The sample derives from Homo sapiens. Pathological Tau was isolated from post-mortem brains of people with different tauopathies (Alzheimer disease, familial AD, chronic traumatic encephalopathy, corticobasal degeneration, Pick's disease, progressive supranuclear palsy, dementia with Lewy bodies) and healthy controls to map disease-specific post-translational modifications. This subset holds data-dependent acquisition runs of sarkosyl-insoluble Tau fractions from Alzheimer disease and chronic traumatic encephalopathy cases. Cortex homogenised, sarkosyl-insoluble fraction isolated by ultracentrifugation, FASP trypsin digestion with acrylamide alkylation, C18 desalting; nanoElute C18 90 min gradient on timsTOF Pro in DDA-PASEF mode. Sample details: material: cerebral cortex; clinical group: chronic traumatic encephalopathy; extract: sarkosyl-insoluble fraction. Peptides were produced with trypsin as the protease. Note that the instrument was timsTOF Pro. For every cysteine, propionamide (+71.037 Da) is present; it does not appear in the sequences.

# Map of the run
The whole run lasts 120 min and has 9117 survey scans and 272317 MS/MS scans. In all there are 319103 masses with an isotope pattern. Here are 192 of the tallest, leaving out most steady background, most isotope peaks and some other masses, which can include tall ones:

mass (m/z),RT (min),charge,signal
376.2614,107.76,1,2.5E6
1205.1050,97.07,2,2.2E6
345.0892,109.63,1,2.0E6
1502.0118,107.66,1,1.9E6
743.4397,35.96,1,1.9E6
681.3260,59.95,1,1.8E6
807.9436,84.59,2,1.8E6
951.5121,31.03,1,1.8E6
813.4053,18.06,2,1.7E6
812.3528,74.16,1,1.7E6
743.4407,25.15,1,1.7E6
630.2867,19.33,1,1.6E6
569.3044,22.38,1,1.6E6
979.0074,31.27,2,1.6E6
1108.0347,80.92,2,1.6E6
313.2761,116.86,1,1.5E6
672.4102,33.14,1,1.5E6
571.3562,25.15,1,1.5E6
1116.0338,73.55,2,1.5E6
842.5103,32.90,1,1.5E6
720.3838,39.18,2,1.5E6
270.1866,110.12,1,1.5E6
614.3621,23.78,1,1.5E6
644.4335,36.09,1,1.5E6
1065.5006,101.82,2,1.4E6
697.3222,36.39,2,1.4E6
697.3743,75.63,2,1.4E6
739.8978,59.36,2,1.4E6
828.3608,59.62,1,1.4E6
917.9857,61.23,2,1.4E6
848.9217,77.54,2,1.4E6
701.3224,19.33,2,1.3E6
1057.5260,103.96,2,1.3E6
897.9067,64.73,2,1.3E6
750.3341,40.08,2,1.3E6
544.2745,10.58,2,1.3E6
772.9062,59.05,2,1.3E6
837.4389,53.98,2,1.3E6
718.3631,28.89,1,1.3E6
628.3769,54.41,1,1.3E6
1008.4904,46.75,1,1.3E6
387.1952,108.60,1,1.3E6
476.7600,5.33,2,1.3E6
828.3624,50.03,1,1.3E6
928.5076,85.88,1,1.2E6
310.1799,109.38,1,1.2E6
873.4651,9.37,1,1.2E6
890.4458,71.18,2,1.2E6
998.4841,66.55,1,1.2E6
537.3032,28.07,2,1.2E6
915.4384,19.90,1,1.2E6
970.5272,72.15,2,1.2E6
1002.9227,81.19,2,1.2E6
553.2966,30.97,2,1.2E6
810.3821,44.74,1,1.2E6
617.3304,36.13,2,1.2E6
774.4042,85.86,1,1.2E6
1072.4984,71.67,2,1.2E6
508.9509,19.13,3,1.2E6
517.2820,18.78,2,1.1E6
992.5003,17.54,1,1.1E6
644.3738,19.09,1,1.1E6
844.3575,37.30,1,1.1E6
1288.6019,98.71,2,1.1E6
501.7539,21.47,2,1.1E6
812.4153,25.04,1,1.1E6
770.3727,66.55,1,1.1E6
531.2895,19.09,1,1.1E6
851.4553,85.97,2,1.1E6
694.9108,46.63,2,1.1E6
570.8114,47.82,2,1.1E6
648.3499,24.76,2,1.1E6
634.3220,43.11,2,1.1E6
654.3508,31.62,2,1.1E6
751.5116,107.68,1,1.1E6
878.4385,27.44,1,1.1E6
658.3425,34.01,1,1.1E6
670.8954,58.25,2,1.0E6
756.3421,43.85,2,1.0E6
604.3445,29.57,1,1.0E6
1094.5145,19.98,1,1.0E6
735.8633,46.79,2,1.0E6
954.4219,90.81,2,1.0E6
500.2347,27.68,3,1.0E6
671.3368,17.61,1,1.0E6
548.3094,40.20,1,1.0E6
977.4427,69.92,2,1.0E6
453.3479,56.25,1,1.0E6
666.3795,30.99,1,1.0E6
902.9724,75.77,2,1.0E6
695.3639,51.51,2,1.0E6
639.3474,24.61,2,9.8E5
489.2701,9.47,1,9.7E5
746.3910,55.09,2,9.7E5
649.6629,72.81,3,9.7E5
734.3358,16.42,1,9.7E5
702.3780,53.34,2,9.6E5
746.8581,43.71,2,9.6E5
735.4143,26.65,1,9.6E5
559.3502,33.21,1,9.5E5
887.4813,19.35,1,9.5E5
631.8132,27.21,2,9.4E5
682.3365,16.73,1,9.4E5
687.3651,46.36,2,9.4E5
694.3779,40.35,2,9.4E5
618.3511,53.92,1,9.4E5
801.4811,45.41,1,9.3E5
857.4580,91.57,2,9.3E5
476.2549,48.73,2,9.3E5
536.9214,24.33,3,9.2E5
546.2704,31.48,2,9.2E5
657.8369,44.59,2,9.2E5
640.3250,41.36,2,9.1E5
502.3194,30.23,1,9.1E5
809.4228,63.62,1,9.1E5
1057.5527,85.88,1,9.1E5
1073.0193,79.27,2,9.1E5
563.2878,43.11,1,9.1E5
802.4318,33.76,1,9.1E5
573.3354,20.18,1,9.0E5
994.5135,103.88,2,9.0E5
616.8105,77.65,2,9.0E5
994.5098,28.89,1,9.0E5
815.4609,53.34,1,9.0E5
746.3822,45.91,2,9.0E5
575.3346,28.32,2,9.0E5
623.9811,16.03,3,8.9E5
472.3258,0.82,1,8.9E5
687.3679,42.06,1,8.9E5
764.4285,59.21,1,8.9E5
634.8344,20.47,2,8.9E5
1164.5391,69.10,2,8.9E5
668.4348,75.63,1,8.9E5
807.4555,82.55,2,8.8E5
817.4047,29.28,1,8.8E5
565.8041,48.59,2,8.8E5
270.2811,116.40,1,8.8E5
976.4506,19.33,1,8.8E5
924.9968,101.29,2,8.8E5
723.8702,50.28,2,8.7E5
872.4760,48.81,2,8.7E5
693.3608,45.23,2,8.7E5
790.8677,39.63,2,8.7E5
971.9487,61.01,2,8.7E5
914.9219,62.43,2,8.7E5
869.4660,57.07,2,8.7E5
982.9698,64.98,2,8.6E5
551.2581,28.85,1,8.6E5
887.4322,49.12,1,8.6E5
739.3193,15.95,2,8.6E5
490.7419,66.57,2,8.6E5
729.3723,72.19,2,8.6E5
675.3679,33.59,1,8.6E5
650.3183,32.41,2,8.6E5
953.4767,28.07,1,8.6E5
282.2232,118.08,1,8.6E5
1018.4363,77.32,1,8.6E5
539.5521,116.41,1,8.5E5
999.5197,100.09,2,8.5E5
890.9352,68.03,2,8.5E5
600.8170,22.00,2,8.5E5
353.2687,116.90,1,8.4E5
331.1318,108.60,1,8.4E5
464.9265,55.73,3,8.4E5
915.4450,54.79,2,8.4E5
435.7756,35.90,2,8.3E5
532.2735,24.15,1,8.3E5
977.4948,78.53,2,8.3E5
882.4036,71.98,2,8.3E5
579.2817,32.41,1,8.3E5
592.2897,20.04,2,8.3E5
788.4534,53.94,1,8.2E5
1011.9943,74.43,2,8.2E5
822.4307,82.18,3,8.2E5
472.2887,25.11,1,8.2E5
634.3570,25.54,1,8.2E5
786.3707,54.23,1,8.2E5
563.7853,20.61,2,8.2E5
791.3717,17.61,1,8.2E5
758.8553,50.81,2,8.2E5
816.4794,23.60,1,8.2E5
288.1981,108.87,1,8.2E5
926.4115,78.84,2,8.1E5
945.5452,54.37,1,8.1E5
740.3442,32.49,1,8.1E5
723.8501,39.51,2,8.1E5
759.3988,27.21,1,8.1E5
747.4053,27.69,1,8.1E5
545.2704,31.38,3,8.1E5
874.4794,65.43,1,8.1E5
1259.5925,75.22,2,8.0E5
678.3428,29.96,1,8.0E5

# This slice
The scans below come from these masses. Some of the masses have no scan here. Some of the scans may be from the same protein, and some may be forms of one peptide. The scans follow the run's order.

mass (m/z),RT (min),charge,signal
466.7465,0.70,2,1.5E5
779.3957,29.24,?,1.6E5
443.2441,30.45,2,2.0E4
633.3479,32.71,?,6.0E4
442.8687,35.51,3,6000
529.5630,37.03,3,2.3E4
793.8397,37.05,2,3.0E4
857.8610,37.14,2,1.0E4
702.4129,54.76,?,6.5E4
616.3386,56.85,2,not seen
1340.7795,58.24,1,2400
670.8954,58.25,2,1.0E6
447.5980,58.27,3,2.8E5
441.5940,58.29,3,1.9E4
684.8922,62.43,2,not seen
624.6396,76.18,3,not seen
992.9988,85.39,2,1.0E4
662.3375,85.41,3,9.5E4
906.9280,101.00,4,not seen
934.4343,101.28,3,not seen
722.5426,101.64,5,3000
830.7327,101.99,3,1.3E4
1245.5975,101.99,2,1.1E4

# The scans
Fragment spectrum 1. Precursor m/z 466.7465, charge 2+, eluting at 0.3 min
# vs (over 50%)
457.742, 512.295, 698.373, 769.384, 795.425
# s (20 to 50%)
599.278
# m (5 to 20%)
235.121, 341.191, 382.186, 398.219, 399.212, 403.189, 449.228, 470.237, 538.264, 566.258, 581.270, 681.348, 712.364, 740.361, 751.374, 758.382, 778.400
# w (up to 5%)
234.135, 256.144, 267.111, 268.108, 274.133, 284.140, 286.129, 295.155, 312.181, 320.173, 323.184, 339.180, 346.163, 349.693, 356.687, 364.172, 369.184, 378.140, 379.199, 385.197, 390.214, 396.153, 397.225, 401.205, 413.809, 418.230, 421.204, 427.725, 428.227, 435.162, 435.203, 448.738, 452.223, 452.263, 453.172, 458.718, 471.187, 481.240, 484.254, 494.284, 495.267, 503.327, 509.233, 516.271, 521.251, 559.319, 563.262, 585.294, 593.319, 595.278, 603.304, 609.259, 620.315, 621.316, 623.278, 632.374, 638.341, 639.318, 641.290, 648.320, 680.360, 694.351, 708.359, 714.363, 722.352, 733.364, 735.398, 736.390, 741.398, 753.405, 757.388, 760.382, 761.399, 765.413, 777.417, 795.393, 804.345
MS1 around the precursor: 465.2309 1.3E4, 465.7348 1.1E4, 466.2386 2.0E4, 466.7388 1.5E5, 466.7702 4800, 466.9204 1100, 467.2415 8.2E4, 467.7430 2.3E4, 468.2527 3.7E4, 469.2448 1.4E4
Proposed sequence: HPWISHR
Est. probability: 0.99
Peak annotations:
y6	795.425
y5	698.373
p-H2O^2	457.742
y4	512.295
y3	399.212
y6^2	398.219
b3-H2O	403.189
y6-NH3	778.400
y5-NH3	681.348
b2	235.121
b6-H2O	740.361
y3-NH3	382.186
b6	758.382
PW internal	284.140
PW-CO internal	256.144
y4-NH3	495.267
b5-H2O	603.304
y6-H2O	777.417
b5	621.316
y2-NH3	295.155
y4-H2O	494.284
y2	312.181
y5-H2O	680.360
b4-H2O	516.271
a5	593.319
PWI internal	397.225
y5^2	349.693
b3	421.204
Probable co-eluting peptide: YGIEEHGK [z=2] - y4 470.237, y5 599.278, y6 712.364, y7 769.384

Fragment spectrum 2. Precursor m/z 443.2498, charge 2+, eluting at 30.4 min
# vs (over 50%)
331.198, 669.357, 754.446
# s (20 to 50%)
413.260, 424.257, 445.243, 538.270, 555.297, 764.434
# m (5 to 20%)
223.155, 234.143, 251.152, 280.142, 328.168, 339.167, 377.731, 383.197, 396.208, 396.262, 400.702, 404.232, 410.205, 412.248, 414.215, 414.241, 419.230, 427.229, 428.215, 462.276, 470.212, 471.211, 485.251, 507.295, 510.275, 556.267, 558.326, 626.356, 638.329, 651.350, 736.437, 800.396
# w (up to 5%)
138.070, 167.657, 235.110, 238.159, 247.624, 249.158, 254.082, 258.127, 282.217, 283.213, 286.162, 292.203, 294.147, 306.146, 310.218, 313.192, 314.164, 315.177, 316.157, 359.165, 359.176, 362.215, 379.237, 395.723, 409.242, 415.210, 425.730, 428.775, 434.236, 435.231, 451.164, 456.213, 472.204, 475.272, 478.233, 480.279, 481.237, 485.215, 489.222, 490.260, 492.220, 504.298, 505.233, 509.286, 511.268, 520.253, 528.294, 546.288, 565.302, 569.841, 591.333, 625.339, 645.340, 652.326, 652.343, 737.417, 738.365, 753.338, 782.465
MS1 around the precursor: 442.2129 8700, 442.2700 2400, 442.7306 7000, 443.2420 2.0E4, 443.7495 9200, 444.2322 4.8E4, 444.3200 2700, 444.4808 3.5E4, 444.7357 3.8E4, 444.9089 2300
Proposed sequence: MLT(-18.01)INPSK
Est. probability: 0.90
Peak annotations:
y7	754.446
y3	331.198
LT(-18.01)IN internal	424.257
b5	555.297
y4	445.243
b5-NH3	538.270
y4-NH3	428.215
y5	558.326
b3	328.168
y2	234.143
y7-H2O	736.437
y4-H2O	427.229
y7^2	377.731
p-H2O^2	434.236
b6	652.343
y3-H2O	313.192
y7-NH3	737.417

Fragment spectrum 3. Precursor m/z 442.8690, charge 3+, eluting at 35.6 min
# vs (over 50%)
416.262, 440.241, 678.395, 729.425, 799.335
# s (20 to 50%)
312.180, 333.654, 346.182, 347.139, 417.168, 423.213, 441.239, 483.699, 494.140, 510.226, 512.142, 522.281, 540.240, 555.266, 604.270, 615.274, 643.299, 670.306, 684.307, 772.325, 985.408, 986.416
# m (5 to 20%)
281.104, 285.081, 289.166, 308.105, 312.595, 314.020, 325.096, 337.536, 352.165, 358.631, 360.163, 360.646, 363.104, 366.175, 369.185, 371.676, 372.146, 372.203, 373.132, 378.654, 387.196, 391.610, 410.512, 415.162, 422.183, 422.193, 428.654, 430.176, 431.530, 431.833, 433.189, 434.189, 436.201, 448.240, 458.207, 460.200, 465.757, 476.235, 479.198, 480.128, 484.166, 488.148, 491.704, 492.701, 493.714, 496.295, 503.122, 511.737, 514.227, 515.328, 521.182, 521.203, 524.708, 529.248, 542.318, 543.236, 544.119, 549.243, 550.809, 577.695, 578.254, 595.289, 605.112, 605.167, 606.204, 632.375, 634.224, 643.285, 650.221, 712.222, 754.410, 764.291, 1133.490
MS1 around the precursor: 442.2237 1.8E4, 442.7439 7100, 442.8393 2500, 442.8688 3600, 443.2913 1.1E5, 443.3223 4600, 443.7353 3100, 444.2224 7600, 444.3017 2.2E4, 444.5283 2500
Proposed sequence: PPFWDEDQHR
Est. probability: 0.99
Peak annotations:
y6	799.335
y3	440.241
y3-NH3	423.213
y4	555.266
y9^2	615.274
b6	772.325
y5	684.307
y7	985.408
y2	312.180
y5-H2O^2	333.654
b5	643.285

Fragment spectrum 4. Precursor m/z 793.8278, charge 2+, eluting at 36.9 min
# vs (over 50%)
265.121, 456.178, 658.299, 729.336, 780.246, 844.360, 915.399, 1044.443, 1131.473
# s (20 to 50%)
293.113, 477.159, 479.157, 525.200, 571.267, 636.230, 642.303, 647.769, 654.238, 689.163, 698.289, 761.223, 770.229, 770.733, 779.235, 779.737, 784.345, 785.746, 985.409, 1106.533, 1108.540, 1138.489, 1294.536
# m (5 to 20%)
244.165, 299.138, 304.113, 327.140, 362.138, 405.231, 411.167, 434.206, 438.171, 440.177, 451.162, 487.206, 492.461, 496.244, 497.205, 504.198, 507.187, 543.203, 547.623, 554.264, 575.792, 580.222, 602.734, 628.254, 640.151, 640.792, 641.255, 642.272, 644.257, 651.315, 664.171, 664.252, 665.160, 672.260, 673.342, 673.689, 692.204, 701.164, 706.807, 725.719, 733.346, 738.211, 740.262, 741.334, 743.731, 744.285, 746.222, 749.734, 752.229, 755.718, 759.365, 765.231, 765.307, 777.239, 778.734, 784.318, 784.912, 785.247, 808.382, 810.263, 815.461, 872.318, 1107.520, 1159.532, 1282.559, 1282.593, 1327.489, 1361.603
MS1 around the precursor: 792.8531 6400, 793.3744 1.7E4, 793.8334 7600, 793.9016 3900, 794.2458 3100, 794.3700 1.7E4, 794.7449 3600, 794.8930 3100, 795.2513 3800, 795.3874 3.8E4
Proposed sequence: EYYSEADASHCIQ
Est. probability: 0.99
Peak annotations:
y8	915.399
y10	1131.473
y6	729.336
y5	658.299
a2	265.121
b3	456.178
y7	844.360
y9	1044.443
b4-H2O	525.200
y11	1294.536
b2	293.113
y4	571.267
y11^2	647.769
b5-H2O	654.238
b4	543.203
b5	672.260
b11	1327.489
y3	434.206
b3-H2O	438.171
b11^2	664.252
a5	644.257

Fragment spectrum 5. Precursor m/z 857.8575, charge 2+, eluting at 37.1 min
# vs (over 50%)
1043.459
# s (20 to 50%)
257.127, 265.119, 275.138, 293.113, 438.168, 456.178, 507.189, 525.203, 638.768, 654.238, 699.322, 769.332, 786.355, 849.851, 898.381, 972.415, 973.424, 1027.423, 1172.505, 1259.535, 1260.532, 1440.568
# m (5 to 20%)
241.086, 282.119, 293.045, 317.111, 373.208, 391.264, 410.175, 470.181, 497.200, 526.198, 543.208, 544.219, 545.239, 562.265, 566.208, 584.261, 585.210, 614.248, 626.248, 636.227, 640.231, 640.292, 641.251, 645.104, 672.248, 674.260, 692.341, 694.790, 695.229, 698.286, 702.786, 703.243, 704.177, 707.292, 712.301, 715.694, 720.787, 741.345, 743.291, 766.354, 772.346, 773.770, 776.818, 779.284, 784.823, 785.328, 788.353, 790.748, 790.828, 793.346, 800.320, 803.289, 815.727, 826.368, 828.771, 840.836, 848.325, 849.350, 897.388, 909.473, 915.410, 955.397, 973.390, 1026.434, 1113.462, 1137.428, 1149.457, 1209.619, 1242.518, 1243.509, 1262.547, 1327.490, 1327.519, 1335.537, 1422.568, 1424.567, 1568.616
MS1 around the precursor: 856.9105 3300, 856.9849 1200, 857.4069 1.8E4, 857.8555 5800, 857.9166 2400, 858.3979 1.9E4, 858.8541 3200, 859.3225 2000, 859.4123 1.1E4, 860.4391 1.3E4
Relative to scan 4, the neutral mass is about 128.06 Da heavier. Recurring here: scan 4's b2, b3, b4, b5 and b11. Shifted by that mass: that scan's y3 to 562.265 (y4 here), y4 to 699.322 (y5 here), y5 to 786.355 (y6 here), y7 to 972.415 (y8 here), y8 to 1043.459 (y9 here).
Proposed sequence: EYYSEADASHCIQQ
Est. probability: 0.99
Peak annotations:
y9	1043.459
y2	275.138
b5-H2O	654.238
b12	1440.568
y2-H2O	257.127
b3-H2O	438.168
b4-H2O	525.203
b3	456.178
y6-NH3	769.332
y11 isotope	1260.532
y10	1172.505
y11	1259.535
y5	699.322
y8	972.415
y6	786.355
a2	265.119
p-NH3^2 isotope	849.851
b2	293.113
b6	743.291
y4	562.265
p-NH3^2	849.350
b13	1568.616
b4	543.208
y11-NH3	1242.518
y12-H2O^2	702.786
b12^2	720.787
b5	672.248
ASHC internal	470.181
y12	1422.568
b11	1327.490
y4-NH3	545.239
y13^2	793.346
y8-NH3	955.397
b13^2	784.823
y9-NH3	1026.434

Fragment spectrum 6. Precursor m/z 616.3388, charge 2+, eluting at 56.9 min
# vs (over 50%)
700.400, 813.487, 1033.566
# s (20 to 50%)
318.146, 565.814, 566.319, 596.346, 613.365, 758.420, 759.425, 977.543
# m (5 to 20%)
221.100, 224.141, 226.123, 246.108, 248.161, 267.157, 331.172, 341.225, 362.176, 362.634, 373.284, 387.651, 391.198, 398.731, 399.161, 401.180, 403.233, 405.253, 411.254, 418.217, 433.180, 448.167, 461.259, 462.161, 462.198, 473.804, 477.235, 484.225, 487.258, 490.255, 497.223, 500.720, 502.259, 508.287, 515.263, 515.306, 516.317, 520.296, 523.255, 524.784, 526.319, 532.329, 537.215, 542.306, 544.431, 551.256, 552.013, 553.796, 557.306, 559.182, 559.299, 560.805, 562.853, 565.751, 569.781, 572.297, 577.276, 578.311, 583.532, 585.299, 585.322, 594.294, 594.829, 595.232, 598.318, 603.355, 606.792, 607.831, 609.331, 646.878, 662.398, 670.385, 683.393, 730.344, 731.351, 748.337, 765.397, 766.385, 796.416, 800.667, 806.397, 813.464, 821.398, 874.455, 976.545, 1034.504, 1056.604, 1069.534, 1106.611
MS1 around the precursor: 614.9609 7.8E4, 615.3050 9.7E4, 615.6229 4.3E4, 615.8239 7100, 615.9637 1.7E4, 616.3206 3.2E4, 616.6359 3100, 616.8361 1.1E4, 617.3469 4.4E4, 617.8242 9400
Proposed sequence: TPGYLSPEVLR
Est. probability: 0.99
Peak annotations:
y6	700.400
y9	1033.566
y7	813.487
y10^2 isotope	566.319
y10^2	565.814
y5	613.365
PGY internal	318.146
y5-NH3	596.346
y8 isotope	977.543
y8	976.545
p-NH3^2	607.831
b4-H2O	401.180
y10-NH3^2	557.306
y9-H2O^2	508.287
y7-NH3^2	398.731
y4	516.317

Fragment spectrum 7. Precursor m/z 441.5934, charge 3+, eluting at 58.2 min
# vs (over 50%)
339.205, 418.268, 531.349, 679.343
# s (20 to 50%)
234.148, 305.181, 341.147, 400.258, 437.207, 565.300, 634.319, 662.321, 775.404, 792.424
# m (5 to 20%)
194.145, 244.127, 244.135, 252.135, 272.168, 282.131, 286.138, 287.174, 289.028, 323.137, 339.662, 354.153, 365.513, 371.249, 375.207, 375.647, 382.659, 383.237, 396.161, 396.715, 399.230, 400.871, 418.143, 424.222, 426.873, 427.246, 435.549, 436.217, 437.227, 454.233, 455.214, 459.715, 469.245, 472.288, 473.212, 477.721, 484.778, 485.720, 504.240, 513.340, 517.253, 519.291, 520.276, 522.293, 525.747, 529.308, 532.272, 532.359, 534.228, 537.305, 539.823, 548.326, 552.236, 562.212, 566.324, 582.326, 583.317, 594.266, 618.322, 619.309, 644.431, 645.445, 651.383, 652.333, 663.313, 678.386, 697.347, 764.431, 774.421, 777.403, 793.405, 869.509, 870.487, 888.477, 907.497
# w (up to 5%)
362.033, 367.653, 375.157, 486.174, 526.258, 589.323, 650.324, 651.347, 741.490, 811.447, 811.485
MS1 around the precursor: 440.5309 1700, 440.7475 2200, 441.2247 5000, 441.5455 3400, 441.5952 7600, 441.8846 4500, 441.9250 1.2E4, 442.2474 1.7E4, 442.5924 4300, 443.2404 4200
Proposed sequence: D(-18.01)LKPENLLLASK
Est. probability: 0.70
Other possibilities: DLKPE(-18.01)NLLLASK (confidence 0.20)
The doubt is over which residue is modified.
Peak annotations under the best match:
y4	418.268
y5	531.349
b6	679.343
b3	339.205
b6-NH3	662.321
y2	234.148
b7	792.424
b7-NH3	775.404
b5	565.300
y4-H2O	400.258
y3	305.181
PEN internal	341.147
y3-H2O	287.174
PENL internal	454.233
a5	537.305
y10-NH3^2	548.326
y5-H2O	513.340
a7	764.431
y8-NH3	870.487
b7-H2O	774.421
b8-NH3	888.477
y8-H2O	869.509
PEN-H2O internal	323.137
y6	644.431
b7^2	396.715
a6	651.347

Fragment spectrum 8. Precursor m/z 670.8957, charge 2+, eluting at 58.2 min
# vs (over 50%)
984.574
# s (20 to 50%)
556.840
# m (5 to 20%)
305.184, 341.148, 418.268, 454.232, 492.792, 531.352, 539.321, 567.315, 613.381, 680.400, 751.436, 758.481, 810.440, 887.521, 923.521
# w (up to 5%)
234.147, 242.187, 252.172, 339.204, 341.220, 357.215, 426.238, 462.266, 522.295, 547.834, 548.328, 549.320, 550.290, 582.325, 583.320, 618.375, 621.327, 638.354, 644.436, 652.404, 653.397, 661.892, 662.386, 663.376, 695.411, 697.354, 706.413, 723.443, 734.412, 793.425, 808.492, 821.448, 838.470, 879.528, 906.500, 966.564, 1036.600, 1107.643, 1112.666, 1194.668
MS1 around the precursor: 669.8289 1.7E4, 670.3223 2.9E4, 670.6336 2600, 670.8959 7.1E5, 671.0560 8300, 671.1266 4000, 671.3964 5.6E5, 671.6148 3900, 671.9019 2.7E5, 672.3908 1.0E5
Proposed sequence: DLKPENLLLASK
Est. probability: 0.99
Peak annotations:
y9	984.574
y10^2	556.840
PENLL internal	567.315
PENL internal	454.232
y4	418.268
PENLLL internal	680.400
y9^2	492.792
y3	305.184
PEN internal	341.148
b7	810.440
y11^2	613.381
y5	531.352
y8	887.521
y7	758.481
b8	923.521
p-NH3^2	662.386
y9-H2O	966.564
y10	1112.666
y2	234.147
b6	697.354
b3-H2O	339.204
y10-NH3^2	548.328
b10	1107.643
b9	1036.600
b3	357.215
y6	644.436
p-H2O^2	661.892
y10-H2O^2	547.834
b8-NH3	906.500
LK internal	242.187
NLL internal	341.220
b8^2	462.266
b11	1194.668

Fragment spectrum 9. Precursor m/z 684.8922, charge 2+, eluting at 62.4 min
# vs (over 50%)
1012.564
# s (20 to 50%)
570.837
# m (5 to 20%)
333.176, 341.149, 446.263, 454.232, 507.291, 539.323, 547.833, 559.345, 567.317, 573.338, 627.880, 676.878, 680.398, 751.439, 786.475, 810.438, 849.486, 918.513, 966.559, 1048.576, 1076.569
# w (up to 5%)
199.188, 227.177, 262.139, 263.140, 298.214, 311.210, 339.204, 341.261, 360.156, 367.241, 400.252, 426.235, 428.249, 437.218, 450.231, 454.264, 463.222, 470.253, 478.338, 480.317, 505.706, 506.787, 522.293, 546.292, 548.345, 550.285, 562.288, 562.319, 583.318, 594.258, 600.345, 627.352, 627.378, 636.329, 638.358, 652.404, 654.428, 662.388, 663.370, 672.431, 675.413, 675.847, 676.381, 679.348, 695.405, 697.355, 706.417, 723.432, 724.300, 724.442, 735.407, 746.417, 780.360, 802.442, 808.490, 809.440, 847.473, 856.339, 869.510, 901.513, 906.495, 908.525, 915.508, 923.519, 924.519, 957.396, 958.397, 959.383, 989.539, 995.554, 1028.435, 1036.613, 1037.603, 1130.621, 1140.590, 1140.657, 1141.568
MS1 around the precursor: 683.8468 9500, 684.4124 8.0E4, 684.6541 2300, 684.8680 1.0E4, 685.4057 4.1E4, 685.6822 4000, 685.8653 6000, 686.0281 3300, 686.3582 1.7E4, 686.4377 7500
Against scan 8, this peptide measures about 27.99 Da heavier. Recurring here: that scan's b6, b7, b8 and b9. Shifted by that mass: scan 8's y2 to 262.139, y3 to 333.176, y4 to 446.263, y5 to 559.345, y6 to 672.431.
Proposed sequence: DLKPENLLLAS(+27.99)K
Est. probability: 0.90
Peak annotations:
y9	1012.564
y10^2	570.837
PENLL internal	567.317
y5	559.345
PENLLL internal	680.398
PENL internal	454.232
y4	446.263
PEN internal	341.149
b7	810.438
y7	786.475
p-NH3^2 isotope	676.878
y3	333.176
b8 isotope	924.519
p-NH3^2	676.381
y8	915.508
b5	583.318
y11^2	627.378
b3-H2O	339.204
b8	923.519
b6	697.355
y10-NH3^2	562.319
LL internal	227.177
b4	454.264
b8-NH3	906.495
y6-H2O	654.428
y10	1140.657
LLA internal	298.214
y6	672.431
b6-H2O	679.348
y4-H2O	428.249
y9^2	506.787
y2	262.139
b9	1036.613
y9-NH3	995.554

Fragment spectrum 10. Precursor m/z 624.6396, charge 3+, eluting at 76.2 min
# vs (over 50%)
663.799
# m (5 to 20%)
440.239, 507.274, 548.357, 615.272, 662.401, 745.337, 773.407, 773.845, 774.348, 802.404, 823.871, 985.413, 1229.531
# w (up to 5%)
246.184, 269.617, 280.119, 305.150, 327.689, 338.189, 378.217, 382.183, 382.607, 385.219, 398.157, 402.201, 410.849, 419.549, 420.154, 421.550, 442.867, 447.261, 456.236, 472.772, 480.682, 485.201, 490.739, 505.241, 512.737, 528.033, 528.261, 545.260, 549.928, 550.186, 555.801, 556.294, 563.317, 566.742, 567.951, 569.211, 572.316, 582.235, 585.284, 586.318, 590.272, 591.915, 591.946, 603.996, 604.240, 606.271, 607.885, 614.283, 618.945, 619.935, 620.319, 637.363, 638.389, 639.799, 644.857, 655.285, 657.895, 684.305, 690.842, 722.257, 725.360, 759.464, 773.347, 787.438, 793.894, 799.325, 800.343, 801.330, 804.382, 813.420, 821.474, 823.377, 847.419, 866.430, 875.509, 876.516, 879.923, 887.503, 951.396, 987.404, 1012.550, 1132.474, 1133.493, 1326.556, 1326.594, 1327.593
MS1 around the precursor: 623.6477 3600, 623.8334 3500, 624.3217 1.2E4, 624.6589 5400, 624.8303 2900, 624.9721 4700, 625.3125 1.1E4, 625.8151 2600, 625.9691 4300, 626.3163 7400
Compared with scan 3, this peptide measures about 545.31 Da heavier. Shared peaks include scan 3's y3, y5, y6, y7 and y9^2.
Proposed sequence: LLVGYPPFWDEDQHR
Est. probability: 0.99
Peak annotations:
y10^2	663.799
y9^2	615.272
y7	985.413
y9	1229.531
y12^2 isotope	774.348
y13^2 isotope	823.871
y12^2	773.845
y11^2	745.337
y3	440.239
y13^2	823.377
y5	684.305
y8^2	566.742
y10 isotope	1327.593
y8	1132.474
y10	1326.594
y14^2	879.923
y4-NH3^2	269.617
b8	887.503
y9-H2O^2	606.271
PPFW internal	528.261
y6	799.325
y10-NH3^2	655.285

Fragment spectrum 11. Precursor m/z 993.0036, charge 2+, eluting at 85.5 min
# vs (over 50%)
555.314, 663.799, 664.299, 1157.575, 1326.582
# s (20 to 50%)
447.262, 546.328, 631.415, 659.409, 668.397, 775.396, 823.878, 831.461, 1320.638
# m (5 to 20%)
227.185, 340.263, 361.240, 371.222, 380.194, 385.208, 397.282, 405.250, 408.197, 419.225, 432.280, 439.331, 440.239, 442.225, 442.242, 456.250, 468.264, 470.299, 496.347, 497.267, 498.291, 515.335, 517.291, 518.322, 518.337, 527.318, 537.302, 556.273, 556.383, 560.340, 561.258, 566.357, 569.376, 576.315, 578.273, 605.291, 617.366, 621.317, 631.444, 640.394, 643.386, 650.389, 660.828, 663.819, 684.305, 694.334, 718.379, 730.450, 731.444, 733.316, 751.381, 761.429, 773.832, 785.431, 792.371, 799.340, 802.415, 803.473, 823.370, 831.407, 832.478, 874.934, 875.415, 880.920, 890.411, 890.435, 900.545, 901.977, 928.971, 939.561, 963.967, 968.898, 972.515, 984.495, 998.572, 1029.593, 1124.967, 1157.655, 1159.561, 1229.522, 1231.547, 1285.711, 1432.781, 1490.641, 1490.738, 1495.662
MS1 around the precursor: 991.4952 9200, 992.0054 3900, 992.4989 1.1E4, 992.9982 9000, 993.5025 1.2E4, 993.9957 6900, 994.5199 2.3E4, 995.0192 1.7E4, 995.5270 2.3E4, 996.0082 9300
Against scan 10, the neutral mass is about 113.10 Da heavier. The peaks in common include that scan's y3, y5, y6, y9, y10, y10^2, y12^2 and y13^2.
Proposed sequence: ILLVGYPPFWDEDQHR
Est. probability: 0.99
Peak annotations:
y10	1326.582
y10^2	663.799
b6	659.409
a6	631.415
b3	340.263
b4	439.331
b5	496.347
y5	684.305
y9	1229.522
y3	440.239
p-NH3^2	984.495
y12^2	773.832
y6	799.340
y13^2	823.370

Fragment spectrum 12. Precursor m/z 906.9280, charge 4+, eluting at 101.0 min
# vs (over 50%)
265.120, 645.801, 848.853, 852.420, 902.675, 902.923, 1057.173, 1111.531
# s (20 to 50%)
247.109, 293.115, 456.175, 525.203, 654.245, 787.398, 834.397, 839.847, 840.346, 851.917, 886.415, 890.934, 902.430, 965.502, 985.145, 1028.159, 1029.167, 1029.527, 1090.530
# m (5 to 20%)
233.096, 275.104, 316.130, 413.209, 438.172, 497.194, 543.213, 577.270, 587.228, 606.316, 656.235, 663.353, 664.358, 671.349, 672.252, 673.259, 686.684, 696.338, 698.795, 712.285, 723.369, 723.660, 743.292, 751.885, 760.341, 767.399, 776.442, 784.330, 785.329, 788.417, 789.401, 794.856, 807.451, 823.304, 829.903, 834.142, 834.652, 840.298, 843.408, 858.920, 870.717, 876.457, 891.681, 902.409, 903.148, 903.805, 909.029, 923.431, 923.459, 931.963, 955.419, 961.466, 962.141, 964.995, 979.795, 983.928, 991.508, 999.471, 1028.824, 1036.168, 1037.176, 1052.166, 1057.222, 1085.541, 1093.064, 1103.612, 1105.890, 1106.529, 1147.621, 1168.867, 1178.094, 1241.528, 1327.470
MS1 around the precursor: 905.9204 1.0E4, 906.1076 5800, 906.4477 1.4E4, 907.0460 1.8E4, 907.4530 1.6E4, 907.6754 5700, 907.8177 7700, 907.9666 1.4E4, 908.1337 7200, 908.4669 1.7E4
Relative to scan 5, the neutral mass is about 1909.98 Da heavier. The peaks in common include that scan's b2, b3, b4, b5, b6 and b11.
Proposed sequence: EYYSEADASHCIQQILEAVLHCHQM(+15.99)GVVHR
Est. probability: 0.90
Peak annotations:
p-NH3^4 isotope	902.923
y28^3	1111.531
y27^3	1057.173
p-NH3^4	902.675
y10^2	645.801
a2	265.120
b14^2	848.853
b2	293.115
y13^2	787.398
p-H2O^4	902.430
b4-H2O	525.203
b3	456.175
y26^3	1028.159
y25^3	985.145
b14-NH3^2	840.346
b5-H2O	654.245
b14-H2O^2	839.847
y14^2	851.917
b4	543.213
y24^3	961.466
y12^2	751.885
b3-H2O	438.172
b6	743.292
y16^2	964.995
b5	672.252
y9^2	577.270
y18^2	1093.064
b7-H2O	840.298
y14-NH3^2	843.408
b2-H2O	275.104
y7-NH3^2	413.209
b11	1327.470

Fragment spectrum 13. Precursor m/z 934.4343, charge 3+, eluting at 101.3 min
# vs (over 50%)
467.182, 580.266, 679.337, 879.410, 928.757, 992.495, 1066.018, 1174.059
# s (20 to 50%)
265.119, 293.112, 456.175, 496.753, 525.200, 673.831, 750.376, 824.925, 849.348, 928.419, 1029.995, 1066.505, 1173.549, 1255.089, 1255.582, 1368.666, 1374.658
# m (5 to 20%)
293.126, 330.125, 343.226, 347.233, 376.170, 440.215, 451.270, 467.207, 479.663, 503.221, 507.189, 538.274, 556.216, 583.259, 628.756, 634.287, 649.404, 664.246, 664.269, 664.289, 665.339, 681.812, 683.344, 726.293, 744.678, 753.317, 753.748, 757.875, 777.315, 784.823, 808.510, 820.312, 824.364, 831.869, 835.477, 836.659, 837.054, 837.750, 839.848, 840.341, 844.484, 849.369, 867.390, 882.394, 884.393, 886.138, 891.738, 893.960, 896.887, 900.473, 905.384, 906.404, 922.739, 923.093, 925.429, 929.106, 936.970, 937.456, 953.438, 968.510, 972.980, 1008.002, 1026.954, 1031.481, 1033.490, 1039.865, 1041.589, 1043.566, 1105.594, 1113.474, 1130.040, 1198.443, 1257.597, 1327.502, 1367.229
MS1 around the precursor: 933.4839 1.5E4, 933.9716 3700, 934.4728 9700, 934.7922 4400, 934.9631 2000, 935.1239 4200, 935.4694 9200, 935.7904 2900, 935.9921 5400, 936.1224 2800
Against scan 5, the neutral mass is about 1086.58 Da heavier. Recurring here: scan 5's b2, b3, b11 and b13^2.
Proposed sequence: EYYSEADASHCIQQILEAVLHCH
Est. probability: 0.99
Peak annotations:
y7	879.410
y8	992.495
y20^2 isotope	1174.059
p-NH3^3	928.757
y5	679.337
y4	580.266
y3	467.182
y21^2 isotope	1255.582
y6	750.376
y20^2	1173.549
a2	265.119
y8^2	496.753
y13^2	824.925
p-H2O^3	928.419
y21^2	1255.089
b4-H2O	525.200
b3	456.175
y17^2	1029.995
b2	293.112
y21^3	837.054
b14-NH3^2	840.341
y19^2	1130.040
y7^2	440.215
b13^2	784.823
b11	1327.502
b15-NH3^2	896.887
b11^2	664.246
b16-NH3^2	953.438
b15^2	905.384
y9	1105.594
b14-H2O^2	839.848
y2	330.125
y15^2	936.970

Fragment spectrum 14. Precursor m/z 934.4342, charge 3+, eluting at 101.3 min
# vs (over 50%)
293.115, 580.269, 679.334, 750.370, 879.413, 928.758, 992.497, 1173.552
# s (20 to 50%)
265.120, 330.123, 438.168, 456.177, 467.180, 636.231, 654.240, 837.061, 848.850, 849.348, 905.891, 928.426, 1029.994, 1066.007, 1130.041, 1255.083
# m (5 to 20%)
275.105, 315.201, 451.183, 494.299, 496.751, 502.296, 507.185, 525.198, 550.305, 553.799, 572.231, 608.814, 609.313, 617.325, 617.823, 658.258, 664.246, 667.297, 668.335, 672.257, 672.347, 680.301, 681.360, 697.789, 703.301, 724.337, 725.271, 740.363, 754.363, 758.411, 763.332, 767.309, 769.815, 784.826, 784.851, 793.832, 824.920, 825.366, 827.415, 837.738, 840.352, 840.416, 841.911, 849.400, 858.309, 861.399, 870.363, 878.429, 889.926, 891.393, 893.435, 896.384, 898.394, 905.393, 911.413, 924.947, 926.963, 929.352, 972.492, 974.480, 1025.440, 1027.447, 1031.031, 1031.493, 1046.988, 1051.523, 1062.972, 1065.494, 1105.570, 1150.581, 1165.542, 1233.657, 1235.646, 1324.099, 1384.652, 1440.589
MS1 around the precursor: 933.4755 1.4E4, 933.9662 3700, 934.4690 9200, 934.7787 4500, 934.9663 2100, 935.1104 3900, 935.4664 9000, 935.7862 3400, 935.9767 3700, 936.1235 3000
The same precursor as scan 13 and at about the same time. Recurring here: that scan's y8^2, y9, y13^2, y17^2, y19^2, y20^2, y21^2 and y21^3.
Proposed sequence: EYYSEADASHCIQQILEAVLHCH
Est. probability: 0.99
Peak annotations:
y8	992.497
y7	879.413
p-NH3^3	928.758
y6	750.370
y20^2	1173.552
y4	580.269
b2	293.115
y5	679.334
y3	467.180
y21^2	1255.083
b14^2 isotope	849.348
b14^2	848.850
p-H2O^3	928.426
y17^2	1029.994
b3	456.177
b5-H2O	654.240
a2	265.120
b3-H2O	438.168
y2	330.123
y21^3	837.061
y19^2	1130.041
y8^2	496.751
y9	1105.570
b4-H2O	525.198
YSEA internal	451.183
b11^2	664.246
y11-H2O^2	672.347
b5	672.257
y10-NH3^2 isotope	609.313
b12	1440.589
b14-NH3^2	840.352
b7	858.309
y13^2	824.920
y16^2	972.492
b6-H2O	725.271
b15^2	905.393
b2-H2O	275.105
b8	929.352
y10-NH3^2	608.814
b15-H2O^2	896.384
b13^2	784.826
y8-H2O	974.480
y11^2	681.360
y10^2 isotope	617.823
y14^2	893.435
y7-H2O	861.399
y10	1233.657
y18^2	1065.494
y10^2	617.325

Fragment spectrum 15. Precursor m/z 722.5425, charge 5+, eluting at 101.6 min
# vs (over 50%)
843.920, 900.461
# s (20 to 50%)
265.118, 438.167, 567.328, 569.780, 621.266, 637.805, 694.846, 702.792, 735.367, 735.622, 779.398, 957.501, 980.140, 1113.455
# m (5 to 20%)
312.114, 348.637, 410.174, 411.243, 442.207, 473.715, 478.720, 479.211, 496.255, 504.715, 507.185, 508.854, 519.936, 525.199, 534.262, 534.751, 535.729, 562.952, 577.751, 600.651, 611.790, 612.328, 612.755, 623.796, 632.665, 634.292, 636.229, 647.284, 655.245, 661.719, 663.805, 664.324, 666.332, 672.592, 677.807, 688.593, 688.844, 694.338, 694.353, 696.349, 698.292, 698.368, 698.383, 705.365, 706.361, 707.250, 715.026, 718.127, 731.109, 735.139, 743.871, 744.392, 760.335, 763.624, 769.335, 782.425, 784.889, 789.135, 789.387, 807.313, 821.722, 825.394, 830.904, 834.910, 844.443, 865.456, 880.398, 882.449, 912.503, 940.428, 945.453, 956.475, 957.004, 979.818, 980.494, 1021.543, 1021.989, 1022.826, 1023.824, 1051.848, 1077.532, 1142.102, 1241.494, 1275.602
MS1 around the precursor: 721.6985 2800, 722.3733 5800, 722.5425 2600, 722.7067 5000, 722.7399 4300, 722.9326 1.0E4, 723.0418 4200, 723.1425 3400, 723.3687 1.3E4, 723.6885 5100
Compared with scan 12, the neutral mass is about 16.01 Da lighter. Shifted by that mass, divided by the ion's charge: that scan's y10^2 to 637.805, y12^2 to 743.871, y13^2 to 779.398, y14^2 to 843.920, y16^2 to 957.004.
Proposed sequence: EYYSEADASHCIQQILEAVLHCHQMGVVHR
Est. probability: 0.90
Peak annotations:
y15^2	900.461
y14^2	843.920
y13^2	779.398
a2	265.118
y10^2	637.805
y16^2 isotope	957.501
b3-H2O	438.167
y12-NH3^2	735.367
y5	567.328
y27^3	1051.848
y16^2	957.004
b11-H2O^2	655.245
y14-H2O^2	834.910
y12^2	743.871
y12^3	496.255
y3	411.243
y13^3	519.936
y15^3	600.651
y25^3	979.818
y14^3	562.952
y11^2	694.338
b4-H2O	525.199
y26^3	1022.826
y6	698.383

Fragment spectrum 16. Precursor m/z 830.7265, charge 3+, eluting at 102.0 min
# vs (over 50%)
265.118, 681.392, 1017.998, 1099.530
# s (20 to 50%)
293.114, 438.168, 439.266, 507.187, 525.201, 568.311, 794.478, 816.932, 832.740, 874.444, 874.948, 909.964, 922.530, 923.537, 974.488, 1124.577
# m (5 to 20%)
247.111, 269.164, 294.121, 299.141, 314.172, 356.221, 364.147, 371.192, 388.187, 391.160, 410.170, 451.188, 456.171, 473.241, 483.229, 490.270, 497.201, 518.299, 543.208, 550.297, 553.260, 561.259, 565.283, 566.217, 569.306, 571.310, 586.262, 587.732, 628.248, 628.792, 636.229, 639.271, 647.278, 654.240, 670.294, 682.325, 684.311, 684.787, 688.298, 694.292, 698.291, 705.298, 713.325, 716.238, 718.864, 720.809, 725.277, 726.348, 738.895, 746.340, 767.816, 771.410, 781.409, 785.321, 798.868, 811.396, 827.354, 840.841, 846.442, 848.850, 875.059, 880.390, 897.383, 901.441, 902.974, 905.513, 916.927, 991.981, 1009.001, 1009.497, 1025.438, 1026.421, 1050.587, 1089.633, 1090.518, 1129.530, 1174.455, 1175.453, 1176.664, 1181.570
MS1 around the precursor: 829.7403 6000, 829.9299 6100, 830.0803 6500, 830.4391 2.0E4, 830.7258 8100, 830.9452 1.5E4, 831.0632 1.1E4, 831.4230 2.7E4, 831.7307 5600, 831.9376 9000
Relative to scan 14, this peptide measures about 311.12 Da lighter. The peaks in common include scan 14's b2, b3 and b14^2. Shifted by that mass, divided by the ion's charge: scan 14's y10 to 922.530 (y8 here), y16^2 to 816.932 (y14^2 here), y17^2 to 874.444 (y15^2 here), y19^2 to 974.488 (y17^2 here), y20^2 to 1017.998 (y18^2 here).
Proposed sequence: EYYSEADASHCIQQILEAVLH
Est. probability: 0.99
Peak annotations:
y18^2	1017.998
y6	681.392
y19^2	1099.530
a2	265.118
y5	568.311
y16^2	909.964
y7	794.478
b2	293.114
y8 isotope	923.537
y8	922.530
b4-H2O	525.201
y4	439.266
b3-H2O	438.168
y15^2 isotope	874.948
y17^2	974.488
y14^2	816.932
y15^2	874.444
y9	1050.587
y2	269.164
b3	456.171
b5-H2O	654.240
y18-NH3^2	1009.497
b14^2	848.850
y8-NH3	905.513
y5-H2O	550.297
y13^2	781.409
y19-H2O^2	1090.518
b4	543.208
LEA internal	314.172
b6-H2O	725.277
y16-NH3^2	901.441
y18-H2O^2	1009.001

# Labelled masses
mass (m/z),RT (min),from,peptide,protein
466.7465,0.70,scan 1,HPWISHR,CAMK2A
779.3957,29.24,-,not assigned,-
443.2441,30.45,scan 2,MLT(-18.01)INPSK,CAMK2A
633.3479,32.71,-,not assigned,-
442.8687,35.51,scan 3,PPFWDEDQHR,CAMK2A (or a close relative)
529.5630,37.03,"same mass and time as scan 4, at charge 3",EYYSEADASHCIQ,CAMK2A (or a close relative)
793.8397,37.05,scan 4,EYYSEADASHCIQ,CAMK2A (or a close relative)
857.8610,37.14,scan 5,EYYSEADASHCIQQ,CAMK2A (or a close relative)
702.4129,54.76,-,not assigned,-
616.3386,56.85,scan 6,TPGYLSPEVLR,CAMK2A (or a close relative)
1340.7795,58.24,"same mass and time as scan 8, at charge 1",DLKPENLLLASK,CAMK2A (or a close relative)
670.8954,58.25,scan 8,DLKPENLLLASK,CAMK2A (or a close relative)
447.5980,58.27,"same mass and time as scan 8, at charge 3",DLKPENLLLASK,CAMK2A (or a close relative)
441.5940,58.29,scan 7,D(-18.01)LKPENLLLASK (site uncertain),CAMK2A (or a close relative)
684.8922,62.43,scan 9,DLKPENLLLAS(+27.99)K,CAMK2A (or a close relative)
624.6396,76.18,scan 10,LLVGYPPFWDEDQHR,CAMK2A (or a close relative)
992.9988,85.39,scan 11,ILLVGYPPFWDEDQHR,CAMK2A (or a close relative)
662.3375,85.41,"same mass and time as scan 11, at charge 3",ILLVGYPPFWDEDQHR,CAMK2A (or a close relative)
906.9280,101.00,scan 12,EYYSEADASHCIQQILEAVLHCHQM(+15.99)GVVHR,CAMK2A (or a close relative)
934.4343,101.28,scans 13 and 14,EYYSEADASHCIQQILEAVLHCH,CAMK2A (or a close relative)
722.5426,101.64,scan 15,EYYSEADASHCIQQILEAVLHCHQMGVVHR,CAMK2A (or a close relative)
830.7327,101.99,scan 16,EYYSEADASHCIQQILEAVLH,CAMK2A (or a close relative)
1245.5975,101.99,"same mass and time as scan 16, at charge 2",EYYSEADASHCIQQILEAVLH,CAMK2A (or a close relative)

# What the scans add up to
- Scans 1, 2, 3, 4, 5, 6, 7, 8, 9, 10, 11, 12, 13, 14, 15 and 16: 12 peptides of Calcium/calmodulin-dependent protein kinase type II subunit alpha (CAMK2A, Q9UQM7). These scans cover residues 105-146, 176-186, 205-220, 251-258 and 268-274 of its 478 residues. 10 of the peptides could also come from a close relative.